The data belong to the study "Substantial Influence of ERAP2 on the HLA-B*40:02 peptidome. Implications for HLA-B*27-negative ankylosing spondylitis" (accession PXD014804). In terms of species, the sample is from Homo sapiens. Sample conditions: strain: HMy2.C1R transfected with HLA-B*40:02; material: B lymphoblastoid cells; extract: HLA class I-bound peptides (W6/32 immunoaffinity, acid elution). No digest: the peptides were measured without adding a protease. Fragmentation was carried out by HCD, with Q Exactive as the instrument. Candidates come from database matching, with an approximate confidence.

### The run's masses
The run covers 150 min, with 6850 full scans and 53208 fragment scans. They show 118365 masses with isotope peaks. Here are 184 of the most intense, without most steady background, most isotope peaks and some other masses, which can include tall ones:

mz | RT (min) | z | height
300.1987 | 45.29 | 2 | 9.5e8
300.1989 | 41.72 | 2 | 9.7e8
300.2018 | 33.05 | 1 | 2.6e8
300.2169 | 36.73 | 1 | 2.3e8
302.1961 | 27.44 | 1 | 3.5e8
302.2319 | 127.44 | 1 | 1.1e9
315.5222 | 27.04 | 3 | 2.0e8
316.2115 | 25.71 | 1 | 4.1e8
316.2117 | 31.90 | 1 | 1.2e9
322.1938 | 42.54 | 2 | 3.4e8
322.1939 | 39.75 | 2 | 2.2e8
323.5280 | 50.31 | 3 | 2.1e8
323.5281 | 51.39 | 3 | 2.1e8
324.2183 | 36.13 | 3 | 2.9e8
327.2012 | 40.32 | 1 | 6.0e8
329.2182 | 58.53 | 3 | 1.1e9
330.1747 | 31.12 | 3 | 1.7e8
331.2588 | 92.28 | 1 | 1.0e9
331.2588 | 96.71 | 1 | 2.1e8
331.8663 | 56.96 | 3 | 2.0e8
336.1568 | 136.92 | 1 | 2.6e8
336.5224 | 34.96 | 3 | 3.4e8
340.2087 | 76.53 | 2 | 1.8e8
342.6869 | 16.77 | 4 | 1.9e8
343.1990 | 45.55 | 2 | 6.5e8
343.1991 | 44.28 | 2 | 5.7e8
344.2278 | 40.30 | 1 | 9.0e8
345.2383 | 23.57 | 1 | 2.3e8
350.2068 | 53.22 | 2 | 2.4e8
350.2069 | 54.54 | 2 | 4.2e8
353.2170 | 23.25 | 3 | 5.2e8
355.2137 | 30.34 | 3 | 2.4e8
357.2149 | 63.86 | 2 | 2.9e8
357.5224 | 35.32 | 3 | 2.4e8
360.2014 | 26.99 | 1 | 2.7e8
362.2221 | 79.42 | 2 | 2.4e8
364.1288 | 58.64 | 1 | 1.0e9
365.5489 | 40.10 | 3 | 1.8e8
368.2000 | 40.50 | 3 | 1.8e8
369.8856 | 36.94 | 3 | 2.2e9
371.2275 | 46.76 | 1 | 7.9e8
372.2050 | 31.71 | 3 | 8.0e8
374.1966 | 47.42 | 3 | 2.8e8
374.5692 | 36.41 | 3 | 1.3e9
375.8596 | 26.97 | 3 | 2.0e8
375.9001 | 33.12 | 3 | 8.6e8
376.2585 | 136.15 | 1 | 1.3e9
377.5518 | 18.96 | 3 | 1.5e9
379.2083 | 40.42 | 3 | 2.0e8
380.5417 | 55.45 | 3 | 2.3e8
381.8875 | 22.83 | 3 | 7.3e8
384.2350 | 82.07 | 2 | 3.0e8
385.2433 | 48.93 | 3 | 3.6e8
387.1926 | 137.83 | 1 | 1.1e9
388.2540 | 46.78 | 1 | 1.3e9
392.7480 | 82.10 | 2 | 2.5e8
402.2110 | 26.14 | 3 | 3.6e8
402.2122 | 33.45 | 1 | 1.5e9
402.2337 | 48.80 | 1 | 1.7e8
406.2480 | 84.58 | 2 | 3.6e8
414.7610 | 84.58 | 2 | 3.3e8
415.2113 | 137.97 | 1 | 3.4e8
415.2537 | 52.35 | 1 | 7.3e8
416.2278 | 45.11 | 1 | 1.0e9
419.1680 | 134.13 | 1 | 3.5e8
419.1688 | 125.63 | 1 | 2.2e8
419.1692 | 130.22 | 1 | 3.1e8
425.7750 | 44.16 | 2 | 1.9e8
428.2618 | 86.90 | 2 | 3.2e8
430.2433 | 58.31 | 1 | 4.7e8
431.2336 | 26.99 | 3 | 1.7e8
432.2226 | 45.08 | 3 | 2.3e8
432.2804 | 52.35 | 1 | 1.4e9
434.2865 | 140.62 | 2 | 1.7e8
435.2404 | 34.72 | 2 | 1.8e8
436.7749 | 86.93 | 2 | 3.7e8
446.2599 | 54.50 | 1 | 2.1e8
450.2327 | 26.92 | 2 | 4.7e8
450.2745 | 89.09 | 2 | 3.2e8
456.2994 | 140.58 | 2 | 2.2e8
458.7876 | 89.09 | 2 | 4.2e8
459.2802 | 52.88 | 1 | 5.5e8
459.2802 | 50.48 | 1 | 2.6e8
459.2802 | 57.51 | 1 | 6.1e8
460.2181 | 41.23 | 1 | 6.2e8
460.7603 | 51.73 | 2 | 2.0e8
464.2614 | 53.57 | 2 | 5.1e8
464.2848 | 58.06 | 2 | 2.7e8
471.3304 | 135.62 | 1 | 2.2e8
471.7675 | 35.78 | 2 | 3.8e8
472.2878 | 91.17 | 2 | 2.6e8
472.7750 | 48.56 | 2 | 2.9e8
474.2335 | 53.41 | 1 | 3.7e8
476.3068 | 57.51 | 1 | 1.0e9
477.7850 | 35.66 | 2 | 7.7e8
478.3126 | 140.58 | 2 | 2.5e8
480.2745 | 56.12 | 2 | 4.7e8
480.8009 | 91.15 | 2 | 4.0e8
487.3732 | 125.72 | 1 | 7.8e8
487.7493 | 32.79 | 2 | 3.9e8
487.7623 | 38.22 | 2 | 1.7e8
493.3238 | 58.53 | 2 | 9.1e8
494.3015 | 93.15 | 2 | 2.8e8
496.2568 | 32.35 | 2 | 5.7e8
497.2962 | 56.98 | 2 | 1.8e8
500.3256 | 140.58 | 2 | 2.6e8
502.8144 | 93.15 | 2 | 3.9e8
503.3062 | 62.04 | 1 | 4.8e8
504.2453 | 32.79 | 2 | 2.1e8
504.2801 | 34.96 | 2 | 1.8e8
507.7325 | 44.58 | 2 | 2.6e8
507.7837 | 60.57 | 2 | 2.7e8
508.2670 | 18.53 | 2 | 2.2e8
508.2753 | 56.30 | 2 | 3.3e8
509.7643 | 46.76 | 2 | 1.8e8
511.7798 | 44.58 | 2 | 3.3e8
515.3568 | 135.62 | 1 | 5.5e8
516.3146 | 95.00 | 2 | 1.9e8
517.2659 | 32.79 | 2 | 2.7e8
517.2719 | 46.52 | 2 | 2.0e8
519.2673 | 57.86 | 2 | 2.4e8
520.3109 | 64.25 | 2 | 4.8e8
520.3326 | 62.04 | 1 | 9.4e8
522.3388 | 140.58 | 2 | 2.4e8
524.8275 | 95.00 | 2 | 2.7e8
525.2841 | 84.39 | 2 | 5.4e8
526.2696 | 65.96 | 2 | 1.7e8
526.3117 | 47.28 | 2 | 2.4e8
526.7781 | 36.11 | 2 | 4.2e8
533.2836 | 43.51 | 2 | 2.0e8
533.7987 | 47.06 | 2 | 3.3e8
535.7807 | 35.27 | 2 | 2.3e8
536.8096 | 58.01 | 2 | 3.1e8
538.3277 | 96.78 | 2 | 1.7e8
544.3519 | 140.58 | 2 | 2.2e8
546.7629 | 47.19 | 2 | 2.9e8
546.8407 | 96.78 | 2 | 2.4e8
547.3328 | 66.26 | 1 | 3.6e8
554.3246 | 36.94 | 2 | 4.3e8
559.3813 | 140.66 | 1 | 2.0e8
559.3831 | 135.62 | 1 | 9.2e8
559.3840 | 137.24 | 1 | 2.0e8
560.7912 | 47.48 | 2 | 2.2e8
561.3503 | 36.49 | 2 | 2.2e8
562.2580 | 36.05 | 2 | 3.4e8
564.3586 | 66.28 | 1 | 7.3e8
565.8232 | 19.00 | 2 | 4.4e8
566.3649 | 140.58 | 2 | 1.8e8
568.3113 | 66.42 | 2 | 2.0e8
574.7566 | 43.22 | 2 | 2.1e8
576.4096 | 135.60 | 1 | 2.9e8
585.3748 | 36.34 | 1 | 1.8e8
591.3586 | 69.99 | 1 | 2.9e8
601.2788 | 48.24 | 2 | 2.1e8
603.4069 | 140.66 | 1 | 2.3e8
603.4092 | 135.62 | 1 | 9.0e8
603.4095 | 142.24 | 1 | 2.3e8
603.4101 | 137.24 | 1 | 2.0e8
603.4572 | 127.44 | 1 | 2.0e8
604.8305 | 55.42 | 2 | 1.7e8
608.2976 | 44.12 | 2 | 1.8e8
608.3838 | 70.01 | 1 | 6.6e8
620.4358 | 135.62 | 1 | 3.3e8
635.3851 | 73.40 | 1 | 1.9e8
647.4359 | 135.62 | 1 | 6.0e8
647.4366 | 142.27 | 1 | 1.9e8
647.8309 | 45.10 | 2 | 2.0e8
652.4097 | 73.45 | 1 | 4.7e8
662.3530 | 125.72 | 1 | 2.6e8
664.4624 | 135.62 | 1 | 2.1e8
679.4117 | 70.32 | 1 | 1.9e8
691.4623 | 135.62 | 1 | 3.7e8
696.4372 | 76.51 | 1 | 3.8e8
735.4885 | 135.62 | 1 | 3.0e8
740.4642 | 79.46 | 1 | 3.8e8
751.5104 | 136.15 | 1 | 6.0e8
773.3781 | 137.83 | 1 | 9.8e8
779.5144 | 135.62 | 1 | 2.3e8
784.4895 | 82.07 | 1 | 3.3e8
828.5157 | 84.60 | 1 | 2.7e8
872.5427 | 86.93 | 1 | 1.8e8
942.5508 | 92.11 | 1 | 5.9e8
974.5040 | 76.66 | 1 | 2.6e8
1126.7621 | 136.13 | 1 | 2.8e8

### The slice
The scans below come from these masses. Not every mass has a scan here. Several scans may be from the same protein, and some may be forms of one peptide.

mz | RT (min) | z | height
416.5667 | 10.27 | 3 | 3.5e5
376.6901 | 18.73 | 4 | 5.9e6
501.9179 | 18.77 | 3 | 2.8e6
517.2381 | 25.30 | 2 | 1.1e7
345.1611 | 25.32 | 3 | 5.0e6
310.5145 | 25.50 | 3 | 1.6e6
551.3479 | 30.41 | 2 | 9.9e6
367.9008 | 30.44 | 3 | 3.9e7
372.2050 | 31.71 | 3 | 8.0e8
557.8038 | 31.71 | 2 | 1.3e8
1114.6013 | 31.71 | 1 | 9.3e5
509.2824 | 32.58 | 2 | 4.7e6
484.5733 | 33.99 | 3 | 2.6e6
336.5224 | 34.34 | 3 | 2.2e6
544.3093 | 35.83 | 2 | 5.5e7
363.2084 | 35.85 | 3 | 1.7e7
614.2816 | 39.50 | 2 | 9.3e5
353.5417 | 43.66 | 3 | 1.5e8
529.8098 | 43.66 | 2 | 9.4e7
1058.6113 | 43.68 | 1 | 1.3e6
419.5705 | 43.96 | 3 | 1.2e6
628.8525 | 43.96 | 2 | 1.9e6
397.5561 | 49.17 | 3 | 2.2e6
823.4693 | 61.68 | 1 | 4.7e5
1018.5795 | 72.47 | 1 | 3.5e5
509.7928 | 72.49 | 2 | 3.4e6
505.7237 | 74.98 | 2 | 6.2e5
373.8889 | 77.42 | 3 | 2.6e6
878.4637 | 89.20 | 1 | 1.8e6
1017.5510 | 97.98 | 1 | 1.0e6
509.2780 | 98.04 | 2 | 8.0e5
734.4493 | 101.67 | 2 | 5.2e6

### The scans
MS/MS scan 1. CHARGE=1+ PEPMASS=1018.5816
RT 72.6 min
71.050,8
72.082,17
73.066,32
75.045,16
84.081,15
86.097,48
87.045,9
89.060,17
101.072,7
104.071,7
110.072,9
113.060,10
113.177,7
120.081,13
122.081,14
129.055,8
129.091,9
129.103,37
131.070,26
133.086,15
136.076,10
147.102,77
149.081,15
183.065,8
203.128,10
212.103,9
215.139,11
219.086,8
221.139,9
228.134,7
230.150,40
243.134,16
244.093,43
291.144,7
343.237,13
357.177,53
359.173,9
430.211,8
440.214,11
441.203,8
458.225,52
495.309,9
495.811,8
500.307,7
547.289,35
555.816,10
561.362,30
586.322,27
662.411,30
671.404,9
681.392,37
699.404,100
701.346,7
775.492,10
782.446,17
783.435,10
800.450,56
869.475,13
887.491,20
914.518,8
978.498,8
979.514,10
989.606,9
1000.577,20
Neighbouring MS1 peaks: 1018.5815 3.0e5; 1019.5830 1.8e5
Fragment matches:
84.08  immonium K-NH3
86.10  immonium L/I
215.14  internal IT
230.15  internal TK
243.13  internal EI
244.09  b2
343.24  internal ITK
357.18  b3
440.21  b4-H2O
441.20  b4-NH3
458.23  b4
561.36  y5
586.32  b5
662.41  y6
671.40  a6
681.39  b6-H2O
699.40  b6
775.49  y7
782.45  b7-H2O
800.45  b7
869.48  b8-H2O
887.49  b8
1000.58  parent-H2O
Peptide: NEITKLTSL - confident

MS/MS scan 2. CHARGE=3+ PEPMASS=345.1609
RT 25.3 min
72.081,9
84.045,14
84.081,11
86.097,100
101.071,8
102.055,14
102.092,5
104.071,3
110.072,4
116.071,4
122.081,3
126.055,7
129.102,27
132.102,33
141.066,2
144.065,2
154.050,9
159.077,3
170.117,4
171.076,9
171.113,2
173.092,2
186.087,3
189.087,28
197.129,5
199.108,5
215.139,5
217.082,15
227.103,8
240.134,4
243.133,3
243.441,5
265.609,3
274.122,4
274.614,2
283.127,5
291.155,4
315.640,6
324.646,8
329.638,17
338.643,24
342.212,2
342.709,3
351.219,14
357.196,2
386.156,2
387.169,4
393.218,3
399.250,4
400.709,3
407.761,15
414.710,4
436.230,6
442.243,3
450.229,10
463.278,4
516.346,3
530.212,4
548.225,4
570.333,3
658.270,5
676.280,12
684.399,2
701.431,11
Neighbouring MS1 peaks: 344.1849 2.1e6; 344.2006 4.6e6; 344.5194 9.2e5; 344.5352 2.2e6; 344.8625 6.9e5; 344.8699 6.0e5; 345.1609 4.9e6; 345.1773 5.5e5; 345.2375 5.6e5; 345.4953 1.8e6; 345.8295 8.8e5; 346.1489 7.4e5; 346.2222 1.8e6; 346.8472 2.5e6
Fragment matches:
84.05  immonium E-H2O
86.10  immonium L/I
101.07  immonium Q
102.06  immonium E
110.07  immonium H
132.10  y1
243.13  y2-H2O
265.61  b5-H2O^2+
274.61  b5^2+
329.64  b6-H2O^2+
338.64  b6^2+
386.16  b3-H2O
387.17  b7^2+
530.21  b5-H2O
548.23  b5
658.27  b6-H2O
676.28  b6
Peptide: HEHGSQPEL - confident

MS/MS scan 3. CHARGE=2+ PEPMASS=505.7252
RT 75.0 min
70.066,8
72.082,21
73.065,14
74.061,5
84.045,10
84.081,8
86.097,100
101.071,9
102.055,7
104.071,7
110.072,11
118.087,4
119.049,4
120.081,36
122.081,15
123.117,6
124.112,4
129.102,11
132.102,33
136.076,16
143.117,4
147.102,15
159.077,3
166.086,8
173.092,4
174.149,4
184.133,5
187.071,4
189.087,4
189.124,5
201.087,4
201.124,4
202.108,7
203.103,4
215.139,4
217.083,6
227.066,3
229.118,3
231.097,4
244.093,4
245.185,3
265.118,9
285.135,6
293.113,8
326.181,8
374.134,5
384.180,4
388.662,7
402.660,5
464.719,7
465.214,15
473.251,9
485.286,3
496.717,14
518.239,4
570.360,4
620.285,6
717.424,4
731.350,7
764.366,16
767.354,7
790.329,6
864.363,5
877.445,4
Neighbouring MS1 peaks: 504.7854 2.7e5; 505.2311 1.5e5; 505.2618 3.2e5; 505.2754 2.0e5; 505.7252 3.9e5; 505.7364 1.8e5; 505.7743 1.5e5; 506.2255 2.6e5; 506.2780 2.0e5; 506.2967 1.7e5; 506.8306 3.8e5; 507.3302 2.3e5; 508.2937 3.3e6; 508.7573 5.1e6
Fragment matches:
84.05  immonium Q-NH3
86.10  immonium L/I
101.07  a1
110.07  immonium H
120.08  immonium F
132.10  y1
189.12  y2
227.07  b2-NH3
244.09  b2
285.14  internal FH
326.18  y3
374.13  b3-NH3
384.18  y6^2+
402.66  b6-H2O^2+
473.25  y4
496.72  parent-H2O^2+
620.29  y5
767.35  y6
864.36  y7-H2O
Peptide: QDFM(ox)FHGI - confident

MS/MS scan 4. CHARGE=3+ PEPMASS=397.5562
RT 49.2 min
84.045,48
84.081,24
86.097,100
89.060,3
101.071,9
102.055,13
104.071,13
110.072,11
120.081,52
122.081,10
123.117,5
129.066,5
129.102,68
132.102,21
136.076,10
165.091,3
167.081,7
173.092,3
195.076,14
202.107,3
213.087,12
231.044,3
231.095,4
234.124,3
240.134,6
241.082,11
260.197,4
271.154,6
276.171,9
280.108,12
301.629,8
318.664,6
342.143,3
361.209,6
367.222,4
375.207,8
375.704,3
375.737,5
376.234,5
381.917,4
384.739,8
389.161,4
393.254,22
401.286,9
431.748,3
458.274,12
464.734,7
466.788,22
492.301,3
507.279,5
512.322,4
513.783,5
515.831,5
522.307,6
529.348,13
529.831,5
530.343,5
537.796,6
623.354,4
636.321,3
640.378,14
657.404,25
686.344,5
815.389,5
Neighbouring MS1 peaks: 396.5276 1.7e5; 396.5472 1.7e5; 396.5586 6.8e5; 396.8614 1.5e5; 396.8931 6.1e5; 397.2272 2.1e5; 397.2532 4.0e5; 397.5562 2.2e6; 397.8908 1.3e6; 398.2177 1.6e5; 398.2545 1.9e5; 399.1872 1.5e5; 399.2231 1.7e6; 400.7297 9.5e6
Fragment matches:
84.05  immonium E-H2O
84.08  immonium K-NH3
86.10  immonium L/I
101.07  immonium Q
102.06  a1
120.08  immonium F
132.10  y1
231.10  a2
241.08  b2-H2O
276.17  internal FK
384.74  y6-NH3^2+
393.25  y6^2+
401.29  y3
458.27  y7-NH3^2+
464.73  b7-H2O^2+
466.79  y7^2+
512.32  y4-NH3
522.31  y8-H2O^2+
529.35  y4
640.38  y5-NH3
657.40  y5
Peptide: EEFKQQRLL - confident

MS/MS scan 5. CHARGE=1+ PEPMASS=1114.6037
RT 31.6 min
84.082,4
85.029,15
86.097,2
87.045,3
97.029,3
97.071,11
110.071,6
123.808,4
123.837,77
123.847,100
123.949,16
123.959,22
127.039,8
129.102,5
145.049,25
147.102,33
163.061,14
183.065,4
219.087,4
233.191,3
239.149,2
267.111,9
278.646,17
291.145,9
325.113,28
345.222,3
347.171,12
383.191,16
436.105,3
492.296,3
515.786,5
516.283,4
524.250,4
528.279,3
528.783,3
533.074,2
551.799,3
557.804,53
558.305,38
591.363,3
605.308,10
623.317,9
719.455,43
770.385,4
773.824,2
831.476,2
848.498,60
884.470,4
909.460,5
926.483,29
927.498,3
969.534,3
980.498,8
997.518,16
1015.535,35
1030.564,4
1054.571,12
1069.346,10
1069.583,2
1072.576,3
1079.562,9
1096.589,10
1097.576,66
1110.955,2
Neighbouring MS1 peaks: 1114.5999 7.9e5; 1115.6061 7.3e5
Fragment matches:
84.08  immonium K-NH3
110.07  immonium H
267.11  b2
345.22  y3
492.30  y4
524.25  b4
591.36  y5
605.31  b5-H2O
623.32  b5
719.46  y6
770.39  b6
831.48  y7-NH3
848.50  y7
909.46  b7-NH3
926.48  b7
969.53  a8
980.50  b8-NH3
997.52  b8
1096.59  parent-H2O
1097.58  parent-NH3
Peptide: HEEKVFRAV - confident

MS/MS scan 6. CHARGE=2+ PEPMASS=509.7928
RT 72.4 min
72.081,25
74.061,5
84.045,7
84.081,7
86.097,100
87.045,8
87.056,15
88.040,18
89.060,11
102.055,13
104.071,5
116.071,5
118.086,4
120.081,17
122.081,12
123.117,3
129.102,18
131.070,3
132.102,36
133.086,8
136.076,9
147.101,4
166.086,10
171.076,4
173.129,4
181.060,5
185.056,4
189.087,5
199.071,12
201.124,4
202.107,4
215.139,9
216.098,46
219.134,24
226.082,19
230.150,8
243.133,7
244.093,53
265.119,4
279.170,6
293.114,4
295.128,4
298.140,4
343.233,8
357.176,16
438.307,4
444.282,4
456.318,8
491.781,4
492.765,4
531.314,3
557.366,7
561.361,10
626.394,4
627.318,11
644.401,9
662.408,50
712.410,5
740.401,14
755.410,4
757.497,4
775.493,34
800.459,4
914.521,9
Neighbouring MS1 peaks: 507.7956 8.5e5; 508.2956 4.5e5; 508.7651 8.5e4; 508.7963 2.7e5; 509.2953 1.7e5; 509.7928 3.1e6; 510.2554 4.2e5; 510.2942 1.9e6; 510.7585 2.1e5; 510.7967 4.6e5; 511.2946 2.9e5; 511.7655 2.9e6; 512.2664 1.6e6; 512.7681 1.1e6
The same neutral mass as scan 1, at another charge and at about the same time. Shared peaks include that scan's b2, b3, b7, y5, y6 and y7.
Fragment matches:
74.06  immonium T
84.05  immonium E-H2O
84.08  immonium K-NH3
86.10  immonium L/I
87.06  a1
102.06  immonium E
132.10  y1
171.08  internal TS-H2O
189.09  internal TS
201.12  y2-H2O
215.14  internal IT
216.10  a2
219.13  y2
226.08  b2-H2O
230.15  internal TK
243.13  internal EI
244.09  b2
343.23  internal ITK
357.18  b3
444.28  internal TKLT
456.32  internal ITKL
561.36  y5
644.40  y6-H2O
662.41  y6
775.49  y7
800.46  b7
Peptide: NEITKLTSL - confident

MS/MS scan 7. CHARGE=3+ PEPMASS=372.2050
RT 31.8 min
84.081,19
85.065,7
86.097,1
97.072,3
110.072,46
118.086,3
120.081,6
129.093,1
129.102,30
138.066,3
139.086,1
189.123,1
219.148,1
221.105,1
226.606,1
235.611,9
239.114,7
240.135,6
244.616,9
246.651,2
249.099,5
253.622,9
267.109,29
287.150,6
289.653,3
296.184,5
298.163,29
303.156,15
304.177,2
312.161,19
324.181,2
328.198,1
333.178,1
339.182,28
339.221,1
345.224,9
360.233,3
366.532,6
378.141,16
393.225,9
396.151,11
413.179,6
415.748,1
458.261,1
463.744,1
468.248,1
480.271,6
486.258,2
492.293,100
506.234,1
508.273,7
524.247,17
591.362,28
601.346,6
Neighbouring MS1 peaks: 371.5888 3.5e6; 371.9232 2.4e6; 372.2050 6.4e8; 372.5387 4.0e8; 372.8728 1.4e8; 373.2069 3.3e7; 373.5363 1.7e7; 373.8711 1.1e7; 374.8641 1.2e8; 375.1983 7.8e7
Same neutral mass as scan 5, at another charge and at about the same time. The peaks in common include scan 5's b2, b4, y3, y4 and y5.
Fragment matches:
84.08  immonium K-NH3
110.07  immonium H
118.09  y1
120.08  immonium F
189.12  y2
239.11  a2
246.65  y4^2+
249.10  b2-H2O
253.62  b4-H2O^2+
267.11  b2
296.18  y5^2+
303.16  b5-H2O^2+
304.18  internal FR
312.16  b5^2+
328.20  y3-NH3
345.22  y3
360.23  y6^2+
366.53  parent-NH3^3+
378.14  b3-H2O
396.15  b3
415.75  y7-H2O^2+
463.74  b7^2+
480.27  y8-H2O^2+
486.26  internal EEKV
492.29  y4
506.23  b4-H2O
524.25  b4
591.36  y5
Peptide: HEEKVFRAV - confident

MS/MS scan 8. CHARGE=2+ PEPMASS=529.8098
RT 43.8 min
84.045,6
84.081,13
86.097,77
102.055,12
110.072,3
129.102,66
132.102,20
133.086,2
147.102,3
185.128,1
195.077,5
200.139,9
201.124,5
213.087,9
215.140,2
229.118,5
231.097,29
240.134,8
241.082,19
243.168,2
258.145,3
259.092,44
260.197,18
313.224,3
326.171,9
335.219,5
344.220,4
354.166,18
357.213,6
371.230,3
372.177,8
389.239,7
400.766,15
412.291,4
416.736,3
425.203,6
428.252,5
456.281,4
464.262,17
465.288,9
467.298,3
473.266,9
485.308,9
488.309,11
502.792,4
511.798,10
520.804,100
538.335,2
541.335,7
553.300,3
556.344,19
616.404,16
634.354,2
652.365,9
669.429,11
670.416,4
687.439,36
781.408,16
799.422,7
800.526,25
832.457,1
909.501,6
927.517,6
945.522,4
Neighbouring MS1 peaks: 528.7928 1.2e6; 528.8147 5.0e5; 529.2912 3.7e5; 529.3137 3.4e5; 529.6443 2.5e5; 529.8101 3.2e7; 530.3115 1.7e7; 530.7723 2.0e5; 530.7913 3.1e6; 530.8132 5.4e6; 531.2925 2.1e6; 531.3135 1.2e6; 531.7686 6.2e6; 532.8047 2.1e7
Fragment matches:
84.05  immonium E-H2O
84.08  immonium K-NH3
86.10  immonium L/I
102.06  a1
132.10  y1
185.13  internal IA
200.14  internal AK
201.12  internal VE-CO
229.12  internal VE
231.10  a2
240.13  internal EK-H2O
241.08  b2-H2O
243.17  y2-NH3
258.15  internal EK
259.09  b2
260.20  y2
313.22  internal IAK
335.22  y6-H2O^2+
344.22  y6^2+
354.17  b3-H2O
357.21  internal KVE
371.23  y3-H2O
372.18  b3
389.24  y3
400.77  y7^2+
412.29  internal IAKV
425.20  b4-H2O
428.25  internal AKVE
456.28  y8-H2O^2+
464.26  b8^2+
465.29  y8^2+
485.31  internal KVEK
488.31  y4
520.80  parent-H2O^2+
553.30  b5-H2O
616.40  y5
652.37  b6-H2O
669.43  y6-H2O
670.42  y6-NH3
687.44  y6
781.41  b7-H2O
799.42  b7
800.53  y7
909.50  b8-H2O
927.52  b8
Peptide: EEIAKVEKL - confident

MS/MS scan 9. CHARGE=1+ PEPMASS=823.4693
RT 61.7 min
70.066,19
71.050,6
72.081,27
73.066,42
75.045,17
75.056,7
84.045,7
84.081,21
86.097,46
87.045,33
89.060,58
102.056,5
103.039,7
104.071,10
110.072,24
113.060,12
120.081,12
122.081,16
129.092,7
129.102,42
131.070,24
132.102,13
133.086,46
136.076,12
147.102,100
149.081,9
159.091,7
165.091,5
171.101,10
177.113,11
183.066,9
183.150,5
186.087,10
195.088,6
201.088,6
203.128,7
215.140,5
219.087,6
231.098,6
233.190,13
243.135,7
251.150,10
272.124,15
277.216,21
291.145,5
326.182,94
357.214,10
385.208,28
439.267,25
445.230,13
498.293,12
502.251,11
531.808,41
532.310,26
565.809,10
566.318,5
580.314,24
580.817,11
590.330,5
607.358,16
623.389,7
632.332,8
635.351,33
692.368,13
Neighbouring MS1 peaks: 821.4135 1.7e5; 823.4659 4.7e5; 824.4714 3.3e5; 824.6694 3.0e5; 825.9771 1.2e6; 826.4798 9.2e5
Fragment matches:
84.05  immonium E-H2O
86.10  immonium L/I
102.06  immonium E
110.07  immonium H
132.10  y1
201.09  b2
272.12  b3
326.18  y3
357.21  a4
385.21  b4
439.27  y4
498.29  b5
607.36  a6
623.39  y6
635.35  b6
692.37  b7
Peptide: AEAIIHGL - confident

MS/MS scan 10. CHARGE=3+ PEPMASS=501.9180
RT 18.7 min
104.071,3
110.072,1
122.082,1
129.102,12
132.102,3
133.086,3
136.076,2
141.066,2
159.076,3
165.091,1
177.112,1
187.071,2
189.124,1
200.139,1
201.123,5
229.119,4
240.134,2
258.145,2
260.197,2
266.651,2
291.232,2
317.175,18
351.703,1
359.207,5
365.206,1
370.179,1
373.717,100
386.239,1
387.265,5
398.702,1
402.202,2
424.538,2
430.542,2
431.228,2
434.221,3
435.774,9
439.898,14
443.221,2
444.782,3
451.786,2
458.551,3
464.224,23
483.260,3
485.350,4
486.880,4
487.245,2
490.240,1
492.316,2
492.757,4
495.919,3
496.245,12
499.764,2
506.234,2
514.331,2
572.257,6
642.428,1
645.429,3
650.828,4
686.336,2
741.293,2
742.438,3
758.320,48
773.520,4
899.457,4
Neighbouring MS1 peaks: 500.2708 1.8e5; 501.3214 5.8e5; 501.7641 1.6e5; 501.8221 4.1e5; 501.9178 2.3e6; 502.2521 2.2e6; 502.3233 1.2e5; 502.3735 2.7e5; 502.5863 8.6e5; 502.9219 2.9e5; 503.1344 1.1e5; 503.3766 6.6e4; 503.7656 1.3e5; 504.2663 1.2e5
Fragment matches:
110.07  immonium H
132.10  y1
136.08  immonium Y
159.08  a2
187.07  b2
365.21  y6-NH3^2+
373.72  y6^2+
431.23  y7^2+
439.90  y10^3+
495.92  parent-H2O^3+
496.25  parent-NH3^3+
499.76  y8^2+
506.23  b4
572.26  internal YRHD
650.83  y10-NH3^2+
741.29  b6-NH3
758.32  b6
Peptide: GEYRHDSRRNTL - fairly confident

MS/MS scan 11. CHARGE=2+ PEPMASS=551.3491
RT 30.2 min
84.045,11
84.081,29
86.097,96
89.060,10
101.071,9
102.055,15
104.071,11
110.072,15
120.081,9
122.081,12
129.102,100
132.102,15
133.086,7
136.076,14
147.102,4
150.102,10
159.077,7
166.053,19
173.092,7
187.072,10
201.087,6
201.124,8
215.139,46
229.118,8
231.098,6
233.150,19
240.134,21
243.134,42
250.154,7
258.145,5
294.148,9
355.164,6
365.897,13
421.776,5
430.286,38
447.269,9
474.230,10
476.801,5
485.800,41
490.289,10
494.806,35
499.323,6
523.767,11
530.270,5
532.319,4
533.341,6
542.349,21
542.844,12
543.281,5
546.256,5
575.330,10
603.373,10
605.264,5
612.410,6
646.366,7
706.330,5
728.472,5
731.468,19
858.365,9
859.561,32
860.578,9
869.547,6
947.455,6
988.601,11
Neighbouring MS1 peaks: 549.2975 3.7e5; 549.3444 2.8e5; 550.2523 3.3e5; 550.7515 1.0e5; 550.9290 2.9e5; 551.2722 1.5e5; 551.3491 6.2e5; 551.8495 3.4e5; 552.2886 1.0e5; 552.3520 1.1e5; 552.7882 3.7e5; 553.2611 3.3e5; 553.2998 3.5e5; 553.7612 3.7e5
Fragment matches:
84.05  immonium E-H2O
84.08  immonium K-NH3
86.10  immonium L/I
102.06  immonium E
132.10  y1
215.14  a2
231.10  internal ET
233.15  y2
240.13  internal EK-H2O
243.13  b2
258.15  internal EK
421.78  y7-NH3^2+
430.29  y7^2+
476.80  b8-H2O^2+
485.80  b8^2+
490.29  y4
494.81  y8^2+
499.32  b4
542.35  parent-H2O^2+
603.37  y5
612.41  b5
731.47  y6
859.56  y7
869.55  b7
988.60  y8
Peptide: IEKKLKETL - confident

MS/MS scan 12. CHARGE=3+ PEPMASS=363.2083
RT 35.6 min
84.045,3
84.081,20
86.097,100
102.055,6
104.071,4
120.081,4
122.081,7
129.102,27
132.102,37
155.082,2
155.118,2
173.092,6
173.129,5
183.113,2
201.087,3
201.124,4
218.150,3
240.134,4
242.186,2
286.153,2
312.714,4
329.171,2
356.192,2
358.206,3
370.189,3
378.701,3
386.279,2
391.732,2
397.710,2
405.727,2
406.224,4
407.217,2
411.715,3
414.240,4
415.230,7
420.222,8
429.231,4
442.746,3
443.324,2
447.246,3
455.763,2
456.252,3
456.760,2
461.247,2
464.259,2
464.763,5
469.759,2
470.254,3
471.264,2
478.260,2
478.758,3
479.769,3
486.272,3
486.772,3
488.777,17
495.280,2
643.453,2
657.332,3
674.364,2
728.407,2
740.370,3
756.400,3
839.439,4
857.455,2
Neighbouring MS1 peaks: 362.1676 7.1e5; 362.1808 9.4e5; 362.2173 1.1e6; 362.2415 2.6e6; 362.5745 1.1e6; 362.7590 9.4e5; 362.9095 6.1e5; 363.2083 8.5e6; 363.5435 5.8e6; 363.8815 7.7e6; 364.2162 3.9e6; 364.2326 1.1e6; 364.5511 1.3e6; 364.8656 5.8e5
Fragment matches:
84.05  immonium E-H2O
84.08  immonium K-NH3
86.10  immonium L/I
102.06  immonium E
132.10  y1
173.13  internal VT-CO
183.11  internal VT-H2O
201.12  internal VT
286.15  b2
329.17  b5^2+
370.19  b6-NH3^2+
378.70  b6^2+
414.24  b3
420.22  b7-H2O^2+
429.23  b7^2+
469.76  b8-H2O^2+
470.25  b8-NH3^2+
478.76  b8^2+
657.33  b5
674.36  y6
728.41  a6
756.40  b6
839.44  b7-H2O
857.46  b7
Peptide: REKENVTVL - confident

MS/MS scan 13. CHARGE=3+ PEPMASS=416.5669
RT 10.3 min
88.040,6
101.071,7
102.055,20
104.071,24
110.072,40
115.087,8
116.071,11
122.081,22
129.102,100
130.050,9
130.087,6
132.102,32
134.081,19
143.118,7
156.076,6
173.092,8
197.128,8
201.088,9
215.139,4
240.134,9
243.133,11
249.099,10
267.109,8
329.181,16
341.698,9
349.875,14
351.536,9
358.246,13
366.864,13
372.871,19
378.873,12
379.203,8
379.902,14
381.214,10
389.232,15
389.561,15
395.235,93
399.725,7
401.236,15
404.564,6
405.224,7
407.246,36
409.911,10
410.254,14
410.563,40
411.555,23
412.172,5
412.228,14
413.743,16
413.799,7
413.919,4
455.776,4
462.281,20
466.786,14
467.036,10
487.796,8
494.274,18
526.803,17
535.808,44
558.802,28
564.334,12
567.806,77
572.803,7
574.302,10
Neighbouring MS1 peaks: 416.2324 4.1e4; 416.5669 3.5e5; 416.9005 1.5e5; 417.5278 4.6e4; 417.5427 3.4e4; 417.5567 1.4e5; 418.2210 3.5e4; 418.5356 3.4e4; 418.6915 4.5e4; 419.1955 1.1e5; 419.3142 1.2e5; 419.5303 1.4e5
Fragment matches: no ion series assigned
Peptide: not identified

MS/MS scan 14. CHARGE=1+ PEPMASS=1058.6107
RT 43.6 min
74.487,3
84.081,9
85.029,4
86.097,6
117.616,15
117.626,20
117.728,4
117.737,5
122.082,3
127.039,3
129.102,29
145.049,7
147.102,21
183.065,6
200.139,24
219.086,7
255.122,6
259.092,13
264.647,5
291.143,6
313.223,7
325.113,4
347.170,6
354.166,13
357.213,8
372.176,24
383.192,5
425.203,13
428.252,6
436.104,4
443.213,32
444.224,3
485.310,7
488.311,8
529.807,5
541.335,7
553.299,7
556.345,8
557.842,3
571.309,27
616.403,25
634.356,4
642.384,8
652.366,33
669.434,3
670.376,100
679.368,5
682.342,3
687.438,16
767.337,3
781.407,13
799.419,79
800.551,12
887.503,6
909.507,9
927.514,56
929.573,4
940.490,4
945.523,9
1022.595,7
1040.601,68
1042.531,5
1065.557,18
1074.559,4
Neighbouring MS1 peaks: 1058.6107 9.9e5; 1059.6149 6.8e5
Same neutral mass as scan 8, in a different charge state and at about the same time. The peaks in common include scan 8's b2, b3, b7, b8, y4, y5 and y6.
Fragment matches:
84.08  immonium K-NH3
86.10  immonium L/I
200.14  internal AK
259.09  b2
313.22  internal IAK
357.21  internal KVE
372.18  b3
425.20  b4-H2O
428.25  internal AKVE
443.21  b4
485.31  internal KVEK
488.31  y4
553.30  b5-H2O
571.31  b5
616.40  y5
642.38  a6
652.37  b6-H2O
669.43  y6-H2O
670.38  b6
687.44  y6
781.41  b7-H2O
799.42  b7
909.51  b8-H2O
927.51  b8
929.57  y8
1040.60  parent-H2O
Peptide: EEIAKVEKL - confident

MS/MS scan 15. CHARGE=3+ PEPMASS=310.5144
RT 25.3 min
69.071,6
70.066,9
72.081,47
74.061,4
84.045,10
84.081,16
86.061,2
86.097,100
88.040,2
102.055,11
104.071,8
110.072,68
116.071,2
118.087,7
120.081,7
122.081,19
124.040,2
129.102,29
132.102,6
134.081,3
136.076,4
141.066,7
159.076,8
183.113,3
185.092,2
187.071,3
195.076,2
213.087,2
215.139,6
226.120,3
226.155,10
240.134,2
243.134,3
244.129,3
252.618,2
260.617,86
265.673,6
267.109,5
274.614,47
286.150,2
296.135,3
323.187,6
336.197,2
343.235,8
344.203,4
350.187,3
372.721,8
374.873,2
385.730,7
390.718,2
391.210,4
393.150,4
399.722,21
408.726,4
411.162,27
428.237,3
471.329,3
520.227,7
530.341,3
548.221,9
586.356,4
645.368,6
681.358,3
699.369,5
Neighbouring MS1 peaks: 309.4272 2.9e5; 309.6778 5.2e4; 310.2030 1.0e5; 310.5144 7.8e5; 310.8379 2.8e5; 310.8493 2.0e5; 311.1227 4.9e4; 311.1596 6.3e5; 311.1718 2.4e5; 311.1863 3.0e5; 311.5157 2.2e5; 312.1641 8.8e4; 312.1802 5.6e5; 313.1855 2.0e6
Fragment matches:
70.07  immonium P
72.08  immonium V
74.06  immonium T
84.05  immonium E-H2O
84.08  immonium K-NH3
86.10  immonium L/I
88.04  immonium D
102.06  immonium E
118.09  y1
215.14  a2
243.13  b2
343.24  y3
344.20  y6^2+
399.72  y7-H2O^2+
408.73  y7^2+
471.33  y4
586.36  y5
Peptide: IETDKPKV - confident

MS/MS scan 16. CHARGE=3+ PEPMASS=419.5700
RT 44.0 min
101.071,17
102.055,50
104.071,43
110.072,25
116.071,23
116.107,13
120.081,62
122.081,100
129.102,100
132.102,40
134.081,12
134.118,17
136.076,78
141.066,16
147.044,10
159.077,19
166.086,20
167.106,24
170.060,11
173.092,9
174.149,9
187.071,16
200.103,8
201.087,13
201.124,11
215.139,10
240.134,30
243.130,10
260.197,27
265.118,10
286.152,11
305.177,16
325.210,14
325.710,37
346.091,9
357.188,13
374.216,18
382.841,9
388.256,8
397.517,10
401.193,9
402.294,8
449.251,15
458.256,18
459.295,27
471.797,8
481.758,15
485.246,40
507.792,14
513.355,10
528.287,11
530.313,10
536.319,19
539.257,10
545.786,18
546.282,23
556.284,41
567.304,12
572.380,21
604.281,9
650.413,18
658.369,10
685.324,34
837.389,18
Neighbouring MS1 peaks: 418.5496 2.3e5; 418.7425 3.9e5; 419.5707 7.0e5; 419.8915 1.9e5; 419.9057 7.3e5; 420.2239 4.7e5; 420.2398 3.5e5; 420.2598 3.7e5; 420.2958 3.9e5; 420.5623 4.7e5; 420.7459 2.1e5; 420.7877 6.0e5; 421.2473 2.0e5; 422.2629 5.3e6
Fragment matches:
101.07  immonium Q
102.06  immonium E
132.10  y1
243.13  b4^2+
260.20  y2
286.15  b2
357.19  b3
388.26  y3
459.30  y4
485.25  b4
528.29  a5
539.26  b5-NH3
556.28  b5
572.38  y5
685.32  b6
Peptide: REAQAELAQKL - confident

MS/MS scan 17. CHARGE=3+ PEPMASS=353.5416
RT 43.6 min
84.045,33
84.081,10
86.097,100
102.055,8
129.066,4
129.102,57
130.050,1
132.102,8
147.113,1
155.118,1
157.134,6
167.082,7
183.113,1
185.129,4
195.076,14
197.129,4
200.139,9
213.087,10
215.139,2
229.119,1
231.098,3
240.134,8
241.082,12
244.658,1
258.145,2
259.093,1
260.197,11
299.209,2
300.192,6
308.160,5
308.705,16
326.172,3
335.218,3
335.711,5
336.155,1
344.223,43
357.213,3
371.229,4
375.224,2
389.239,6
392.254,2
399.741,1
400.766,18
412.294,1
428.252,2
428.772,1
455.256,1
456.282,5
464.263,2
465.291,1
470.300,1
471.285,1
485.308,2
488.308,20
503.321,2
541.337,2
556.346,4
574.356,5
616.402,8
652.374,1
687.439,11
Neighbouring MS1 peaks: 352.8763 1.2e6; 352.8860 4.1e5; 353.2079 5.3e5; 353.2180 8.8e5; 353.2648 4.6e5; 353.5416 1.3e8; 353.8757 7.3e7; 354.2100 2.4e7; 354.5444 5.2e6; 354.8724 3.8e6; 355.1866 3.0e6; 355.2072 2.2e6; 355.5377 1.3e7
The same neutral mass as scan 14, at another charge and at about the same time. Shared peaks include that scan's b2, y4, y5 and y6.
Fragment matches:
84.05  immonium E-H2O
84.08  immonium K-NH3
86.10  immonium L/I
102.06  a1
132.10  y1
157.13  internal IA-CO
185.13  internal IA
200.14  internal AK
229.12  internal VE
231.10  a2
240.13  internal EK-H2O
241.08  b2-H2O
244.66  y4^2+
258.15  internal EK
259.09  b2
260.20  y2
299.21  internal AKV
300.19  y5-NH3^2+
308.71  y5^2+
335.22  y6-H2O^2+
335.71  y6-NH3^2+
344.22  y6^2+
357.21  internal KVE
371.23  y3-H2O
389.24  y3
392.25  y7-NH3^2+
400.77  y7^2+
412.29  internal IAKV
428.25  internal AKVE
455.26  b8-H2O^2+
456.28  y8-H2O^2+
464.26  b8^2+
465.29  y8^2+
470.30  y4-H2O
471.29  y4-NH3
485.31  internal KVEK
488.31  y4
616.40  y5
687.44  y6
Peptide: EEIAKVEKL - confident

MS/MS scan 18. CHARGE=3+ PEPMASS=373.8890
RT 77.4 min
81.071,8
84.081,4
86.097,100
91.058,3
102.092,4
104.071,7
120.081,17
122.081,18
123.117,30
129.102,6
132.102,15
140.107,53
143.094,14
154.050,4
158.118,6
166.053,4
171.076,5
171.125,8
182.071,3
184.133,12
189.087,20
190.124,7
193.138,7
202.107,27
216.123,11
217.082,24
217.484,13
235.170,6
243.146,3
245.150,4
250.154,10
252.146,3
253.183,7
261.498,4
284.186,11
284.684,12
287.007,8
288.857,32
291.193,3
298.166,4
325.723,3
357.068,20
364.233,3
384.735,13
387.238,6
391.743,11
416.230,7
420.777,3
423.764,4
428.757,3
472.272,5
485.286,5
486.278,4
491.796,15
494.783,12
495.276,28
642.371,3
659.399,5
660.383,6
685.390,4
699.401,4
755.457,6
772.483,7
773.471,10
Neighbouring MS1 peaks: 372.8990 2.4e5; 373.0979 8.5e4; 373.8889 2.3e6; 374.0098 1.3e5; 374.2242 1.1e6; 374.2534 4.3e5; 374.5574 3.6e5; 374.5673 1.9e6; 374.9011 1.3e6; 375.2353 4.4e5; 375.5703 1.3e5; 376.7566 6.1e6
Fragment matches:
84.08  immonium K-NH3
86.10  immonium L/I
120.08  immonium F
132.10  y1
189.09  a2
217.08  b2
364.23  b6^2+
387.24  y6-NH3^2+
428.76  b7-H2O^2+
486.28  b8-NH3^2+
494.78  b8^2+
773.47  y6-NH3
Peptide: SELKRLFNL - leaning

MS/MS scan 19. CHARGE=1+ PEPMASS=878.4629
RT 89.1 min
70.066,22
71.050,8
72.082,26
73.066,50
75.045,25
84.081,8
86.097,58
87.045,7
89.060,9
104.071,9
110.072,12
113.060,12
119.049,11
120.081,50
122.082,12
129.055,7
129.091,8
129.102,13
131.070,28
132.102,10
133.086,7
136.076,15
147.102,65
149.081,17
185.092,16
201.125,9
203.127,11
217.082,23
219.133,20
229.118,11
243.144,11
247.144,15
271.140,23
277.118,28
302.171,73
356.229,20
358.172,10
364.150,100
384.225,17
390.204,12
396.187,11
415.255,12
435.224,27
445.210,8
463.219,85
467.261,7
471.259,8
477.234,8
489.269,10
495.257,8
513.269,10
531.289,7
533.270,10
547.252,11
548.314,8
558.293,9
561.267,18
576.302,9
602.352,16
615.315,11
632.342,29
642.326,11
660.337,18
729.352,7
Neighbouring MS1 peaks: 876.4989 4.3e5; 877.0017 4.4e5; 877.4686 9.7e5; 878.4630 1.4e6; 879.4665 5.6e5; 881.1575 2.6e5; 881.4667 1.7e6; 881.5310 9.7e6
Fragment matches:
72.08  immonium V
86.10  immonium L/I
120.08  immonium F
132.10  y1
201.13  y2-H2O
219.13  y2
271.14  internal GGGV
277.12  b2
390.20  b3
471.26  y6-H2O
489.27  y6
533.27  a6
561.27  b6
602.35  y7
632.34  a7
642.33  b7-H2O
660.34  b7
729.35  b8-H2O
Peptide: FELGGGVSI - confident

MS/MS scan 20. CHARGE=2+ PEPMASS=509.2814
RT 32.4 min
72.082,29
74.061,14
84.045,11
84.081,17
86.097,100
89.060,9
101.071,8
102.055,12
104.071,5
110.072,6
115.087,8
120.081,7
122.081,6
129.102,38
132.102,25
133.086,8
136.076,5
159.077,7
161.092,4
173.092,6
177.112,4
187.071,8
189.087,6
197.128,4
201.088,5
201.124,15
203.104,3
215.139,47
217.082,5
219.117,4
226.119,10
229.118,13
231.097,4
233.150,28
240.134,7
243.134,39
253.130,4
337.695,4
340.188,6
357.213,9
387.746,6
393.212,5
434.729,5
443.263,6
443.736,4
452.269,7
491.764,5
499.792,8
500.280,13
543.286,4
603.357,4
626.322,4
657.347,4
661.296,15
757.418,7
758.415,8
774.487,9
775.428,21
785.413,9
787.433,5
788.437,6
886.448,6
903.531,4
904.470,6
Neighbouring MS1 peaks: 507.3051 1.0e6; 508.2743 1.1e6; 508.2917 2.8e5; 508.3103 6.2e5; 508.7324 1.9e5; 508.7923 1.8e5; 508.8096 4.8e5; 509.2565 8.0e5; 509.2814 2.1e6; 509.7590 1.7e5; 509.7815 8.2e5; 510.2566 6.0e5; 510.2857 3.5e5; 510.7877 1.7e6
Fragment matches:
74.06  immonium T
84.05  immonium E-H2O
84.08  immonium K-NH3
86.10  immonium L/I
101.07  immonium Q
102.06  immonium E
132.10  y1
173.09  internal EA-CO
201.09  internal EA
215.14  a2
233.15  y2
243.13  b2
393.21  b7^2+
434.73  b8-H2O^2+
443.74  b8^2+
500.28  parent-H2O^2+
657.35  b6
757.42  y7-H2O
758.42  y7-NH3
775.43  y7
785.41  b7
886.45  b8
904.47  y8
Peptide: LEAKNTQTL - confident

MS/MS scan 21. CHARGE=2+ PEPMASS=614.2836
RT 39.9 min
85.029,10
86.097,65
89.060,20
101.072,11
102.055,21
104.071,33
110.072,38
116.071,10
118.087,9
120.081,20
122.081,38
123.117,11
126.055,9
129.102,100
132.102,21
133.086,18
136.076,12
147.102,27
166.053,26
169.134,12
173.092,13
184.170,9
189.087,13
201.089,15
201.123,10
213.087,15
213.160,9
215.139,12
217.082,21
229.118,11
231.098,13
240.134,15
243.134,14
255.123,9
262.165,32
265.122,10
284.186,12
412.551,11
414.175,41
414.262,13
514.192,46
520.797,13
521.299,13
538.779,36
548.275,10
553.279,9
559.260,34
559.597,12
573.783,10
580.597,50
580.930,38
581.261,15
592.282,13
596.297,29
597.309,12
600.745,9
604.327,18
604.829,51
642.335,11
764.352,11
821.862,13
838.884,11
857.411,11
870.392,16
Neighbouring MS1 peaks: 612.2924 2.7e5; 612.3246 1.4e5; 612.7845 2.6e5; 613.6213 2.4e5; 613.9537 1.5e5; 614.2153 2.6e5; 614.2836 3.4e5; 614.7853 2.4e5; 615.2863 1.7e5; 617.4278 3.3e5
Fragment matches: no ion series assigned
Peptide: none found

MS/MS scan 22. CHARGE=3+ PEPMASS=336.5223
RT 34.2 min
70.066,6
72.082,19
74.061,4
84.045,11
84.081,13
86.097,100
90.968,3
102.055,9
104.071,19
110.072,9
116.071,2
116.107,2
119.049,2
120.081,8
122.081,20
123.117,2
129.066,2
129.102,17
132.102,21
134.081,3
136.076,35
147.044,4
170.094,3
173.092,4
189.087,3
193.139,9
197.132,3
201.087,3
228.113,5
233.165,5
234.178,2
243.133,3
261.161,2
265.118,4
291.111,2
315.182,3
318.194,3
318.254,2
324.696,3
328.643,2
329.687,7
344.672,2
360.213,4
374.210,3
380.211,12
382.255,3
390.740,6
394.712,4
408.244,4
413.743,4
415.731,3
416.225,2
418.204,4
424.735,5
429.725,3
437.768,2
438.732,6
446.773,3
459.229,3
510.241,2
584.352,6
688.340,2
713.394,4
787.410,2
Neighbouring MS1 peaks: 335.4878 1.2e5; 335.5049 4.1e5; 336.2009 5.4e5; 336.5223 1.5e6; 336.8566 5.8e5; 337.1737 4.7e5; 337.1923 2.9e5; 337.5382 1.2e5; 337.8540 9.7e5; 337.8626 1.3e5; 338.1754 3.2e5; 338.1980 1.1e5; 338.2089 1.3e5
Fragment matches:
72.08  immonium V
84.05  immonium E-H2O
84.08  immonium K-NH3
86.10  immonium L/I
102.06  immonium E
132.10  y1
136.08  immonium Y
173.09  internal AE-CO
201.09  internal AE
243.13  y2-H2O
265.12  a2
329.69  b5-H2O^2+
374.21  b6^2+
413.74  y7-H2O^2+
429.73  b7-H2O^2+
438.73  b7^2+
Peptide: YERKVAEL - leaning

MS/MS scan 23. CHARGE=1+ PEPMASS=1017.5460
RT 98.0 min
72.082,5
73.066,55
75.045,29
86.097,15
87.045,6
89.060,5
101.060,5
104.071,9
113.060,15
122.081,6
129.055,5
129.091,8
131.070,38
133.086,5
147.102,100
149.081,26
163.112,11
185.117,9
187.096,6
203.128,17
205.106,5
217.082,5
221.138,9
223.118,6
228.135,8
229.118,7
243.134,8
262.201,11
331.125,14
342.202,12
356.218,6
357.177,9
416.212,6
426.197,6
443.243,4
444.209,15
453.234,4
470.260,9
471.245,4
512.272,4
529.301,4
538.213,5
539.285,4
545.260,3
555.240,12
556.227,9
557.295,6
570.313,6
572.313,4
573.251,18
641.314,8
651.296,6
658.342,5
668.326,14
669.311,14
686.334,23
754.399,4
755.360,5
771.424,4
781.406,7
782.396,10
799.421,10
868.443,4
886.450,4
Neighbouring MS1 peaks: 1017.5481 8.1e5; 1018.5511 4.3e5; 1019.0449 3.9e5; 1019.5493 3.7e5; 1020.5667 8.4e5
Fragment matches:
86.10  immonium L/I
217.08  b2
331.13  b3
356.22  internal LEL
357.18  internal ENL
416.21  a4
426.20  b4-H2O
444.21  b4
470.26  internal NLEL
545.26  a5
555.24  b5-H2O
556.23  b5-NH3
573.25  b5
658.34  a6
668.33  b6-H2O
669.31  b6-NH3
686.33  b6
771.42  a7
781.41  b7-H2O
782.40  b7-NH3
799.42  b7
868.44  b8-H2O
886.45  b8
Peptide: SENLELLSL - confident

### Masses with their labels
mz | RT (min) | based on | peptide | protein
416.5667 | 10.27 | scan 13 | unknown | -
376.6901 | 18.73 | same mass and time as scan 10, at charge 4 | GEYRHDSRRNTL | ARCN1
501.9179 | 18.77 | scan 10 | GEYRHDSRRNTL | ARCN1
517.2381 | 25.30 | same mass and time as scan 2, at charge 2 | HEHGSQPEL | GEMIN5
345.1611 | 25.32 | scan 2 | HEHGSQPEL | GEMIN5
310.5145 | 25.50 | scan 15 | IETDKPKV | ARCN1
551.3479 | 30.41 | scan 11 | IEKKLKETL | FAM98A
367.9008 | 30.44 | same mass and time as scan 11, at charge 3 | IEKKLKETL | FAM98A
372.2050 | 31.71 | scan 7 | HEEKVFRAV | ARCN1
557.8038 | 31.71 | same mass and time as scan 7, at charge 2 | HEEKVFRAV | ARCN1
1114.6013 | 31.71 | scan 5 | HEEKVFRAV | ARCN1
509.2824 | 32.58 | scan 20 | LEAKNTQTL | CENPE
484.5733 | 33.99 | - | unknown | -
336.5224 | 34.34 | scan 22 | YERKVAEL (uncertain) | TNIP3, if the peptide is right
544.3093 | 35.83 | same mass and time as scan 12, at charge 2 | REKENVTVL | NCAPG2
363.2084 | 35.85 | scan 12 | REKENVTVL | NCAPG2
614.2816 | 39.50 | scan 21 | unknown | -
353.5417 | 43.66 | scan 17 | EEIAKVEKL | TMED10
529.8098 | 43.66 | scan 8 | EEIAKVEKL | TMED10
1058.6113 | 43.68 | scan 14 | EEIAKVEKL | TMED10
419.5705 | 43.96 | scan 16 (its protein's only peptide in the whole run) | REAQAELAQKL | N4BP3 (rests on one peptide)
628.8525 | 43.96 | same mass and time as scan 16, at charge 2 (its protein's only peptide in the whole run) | REAQAELAQKL | N4BP3 (rests on one peptide)
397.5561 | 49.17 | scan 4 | EEFKQQRLL | SPG11
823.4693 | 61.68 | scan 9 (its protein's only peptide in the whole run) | AEAIIHGL | TERF1 (rests on one peptide)
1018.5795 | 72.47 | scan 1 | NEITKLTSL | CENPE
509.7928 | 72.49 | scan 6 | NEITKLTSL | CENPE
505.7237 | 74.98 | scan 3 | QDFM(ox)FHGI | NCAPG2
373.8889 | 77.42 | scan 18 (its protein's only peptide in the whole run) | SELKRLFNL (uncertain) | POLR3E, if the peptide is right (rests on one peptide)
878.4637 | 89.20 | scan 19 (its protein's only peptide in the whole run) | FELGGGVSI | ELP3 (rests on one peptide)
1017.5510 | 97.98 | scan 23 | SENLELLSL | HYCC1
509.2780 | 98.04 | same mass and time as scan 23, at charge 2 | SENLELLSL | HYCC1
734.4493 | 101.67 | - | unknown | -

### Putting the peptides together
- Scans 1, 6 and 20: 2 peptides of Centromere-associated protein E (CENPE, Q02224). These scans cover residues 695-703 and 1021-1029 of its 2701 residues.
- Scans 3 and 12: 2 peptides of Condensin-2 complex subunit G2 (NCAPG2, Q86XI2). These scans cover residues 287-294 and 599-607 of its 1143 residues.
- Scans 5, 7, 10 and 15: 3 peptides of Coatomer subunit delta (ARCN1, P48444). These scans cover residues 139-147, 205-212 and 427-438 of its 511 residues.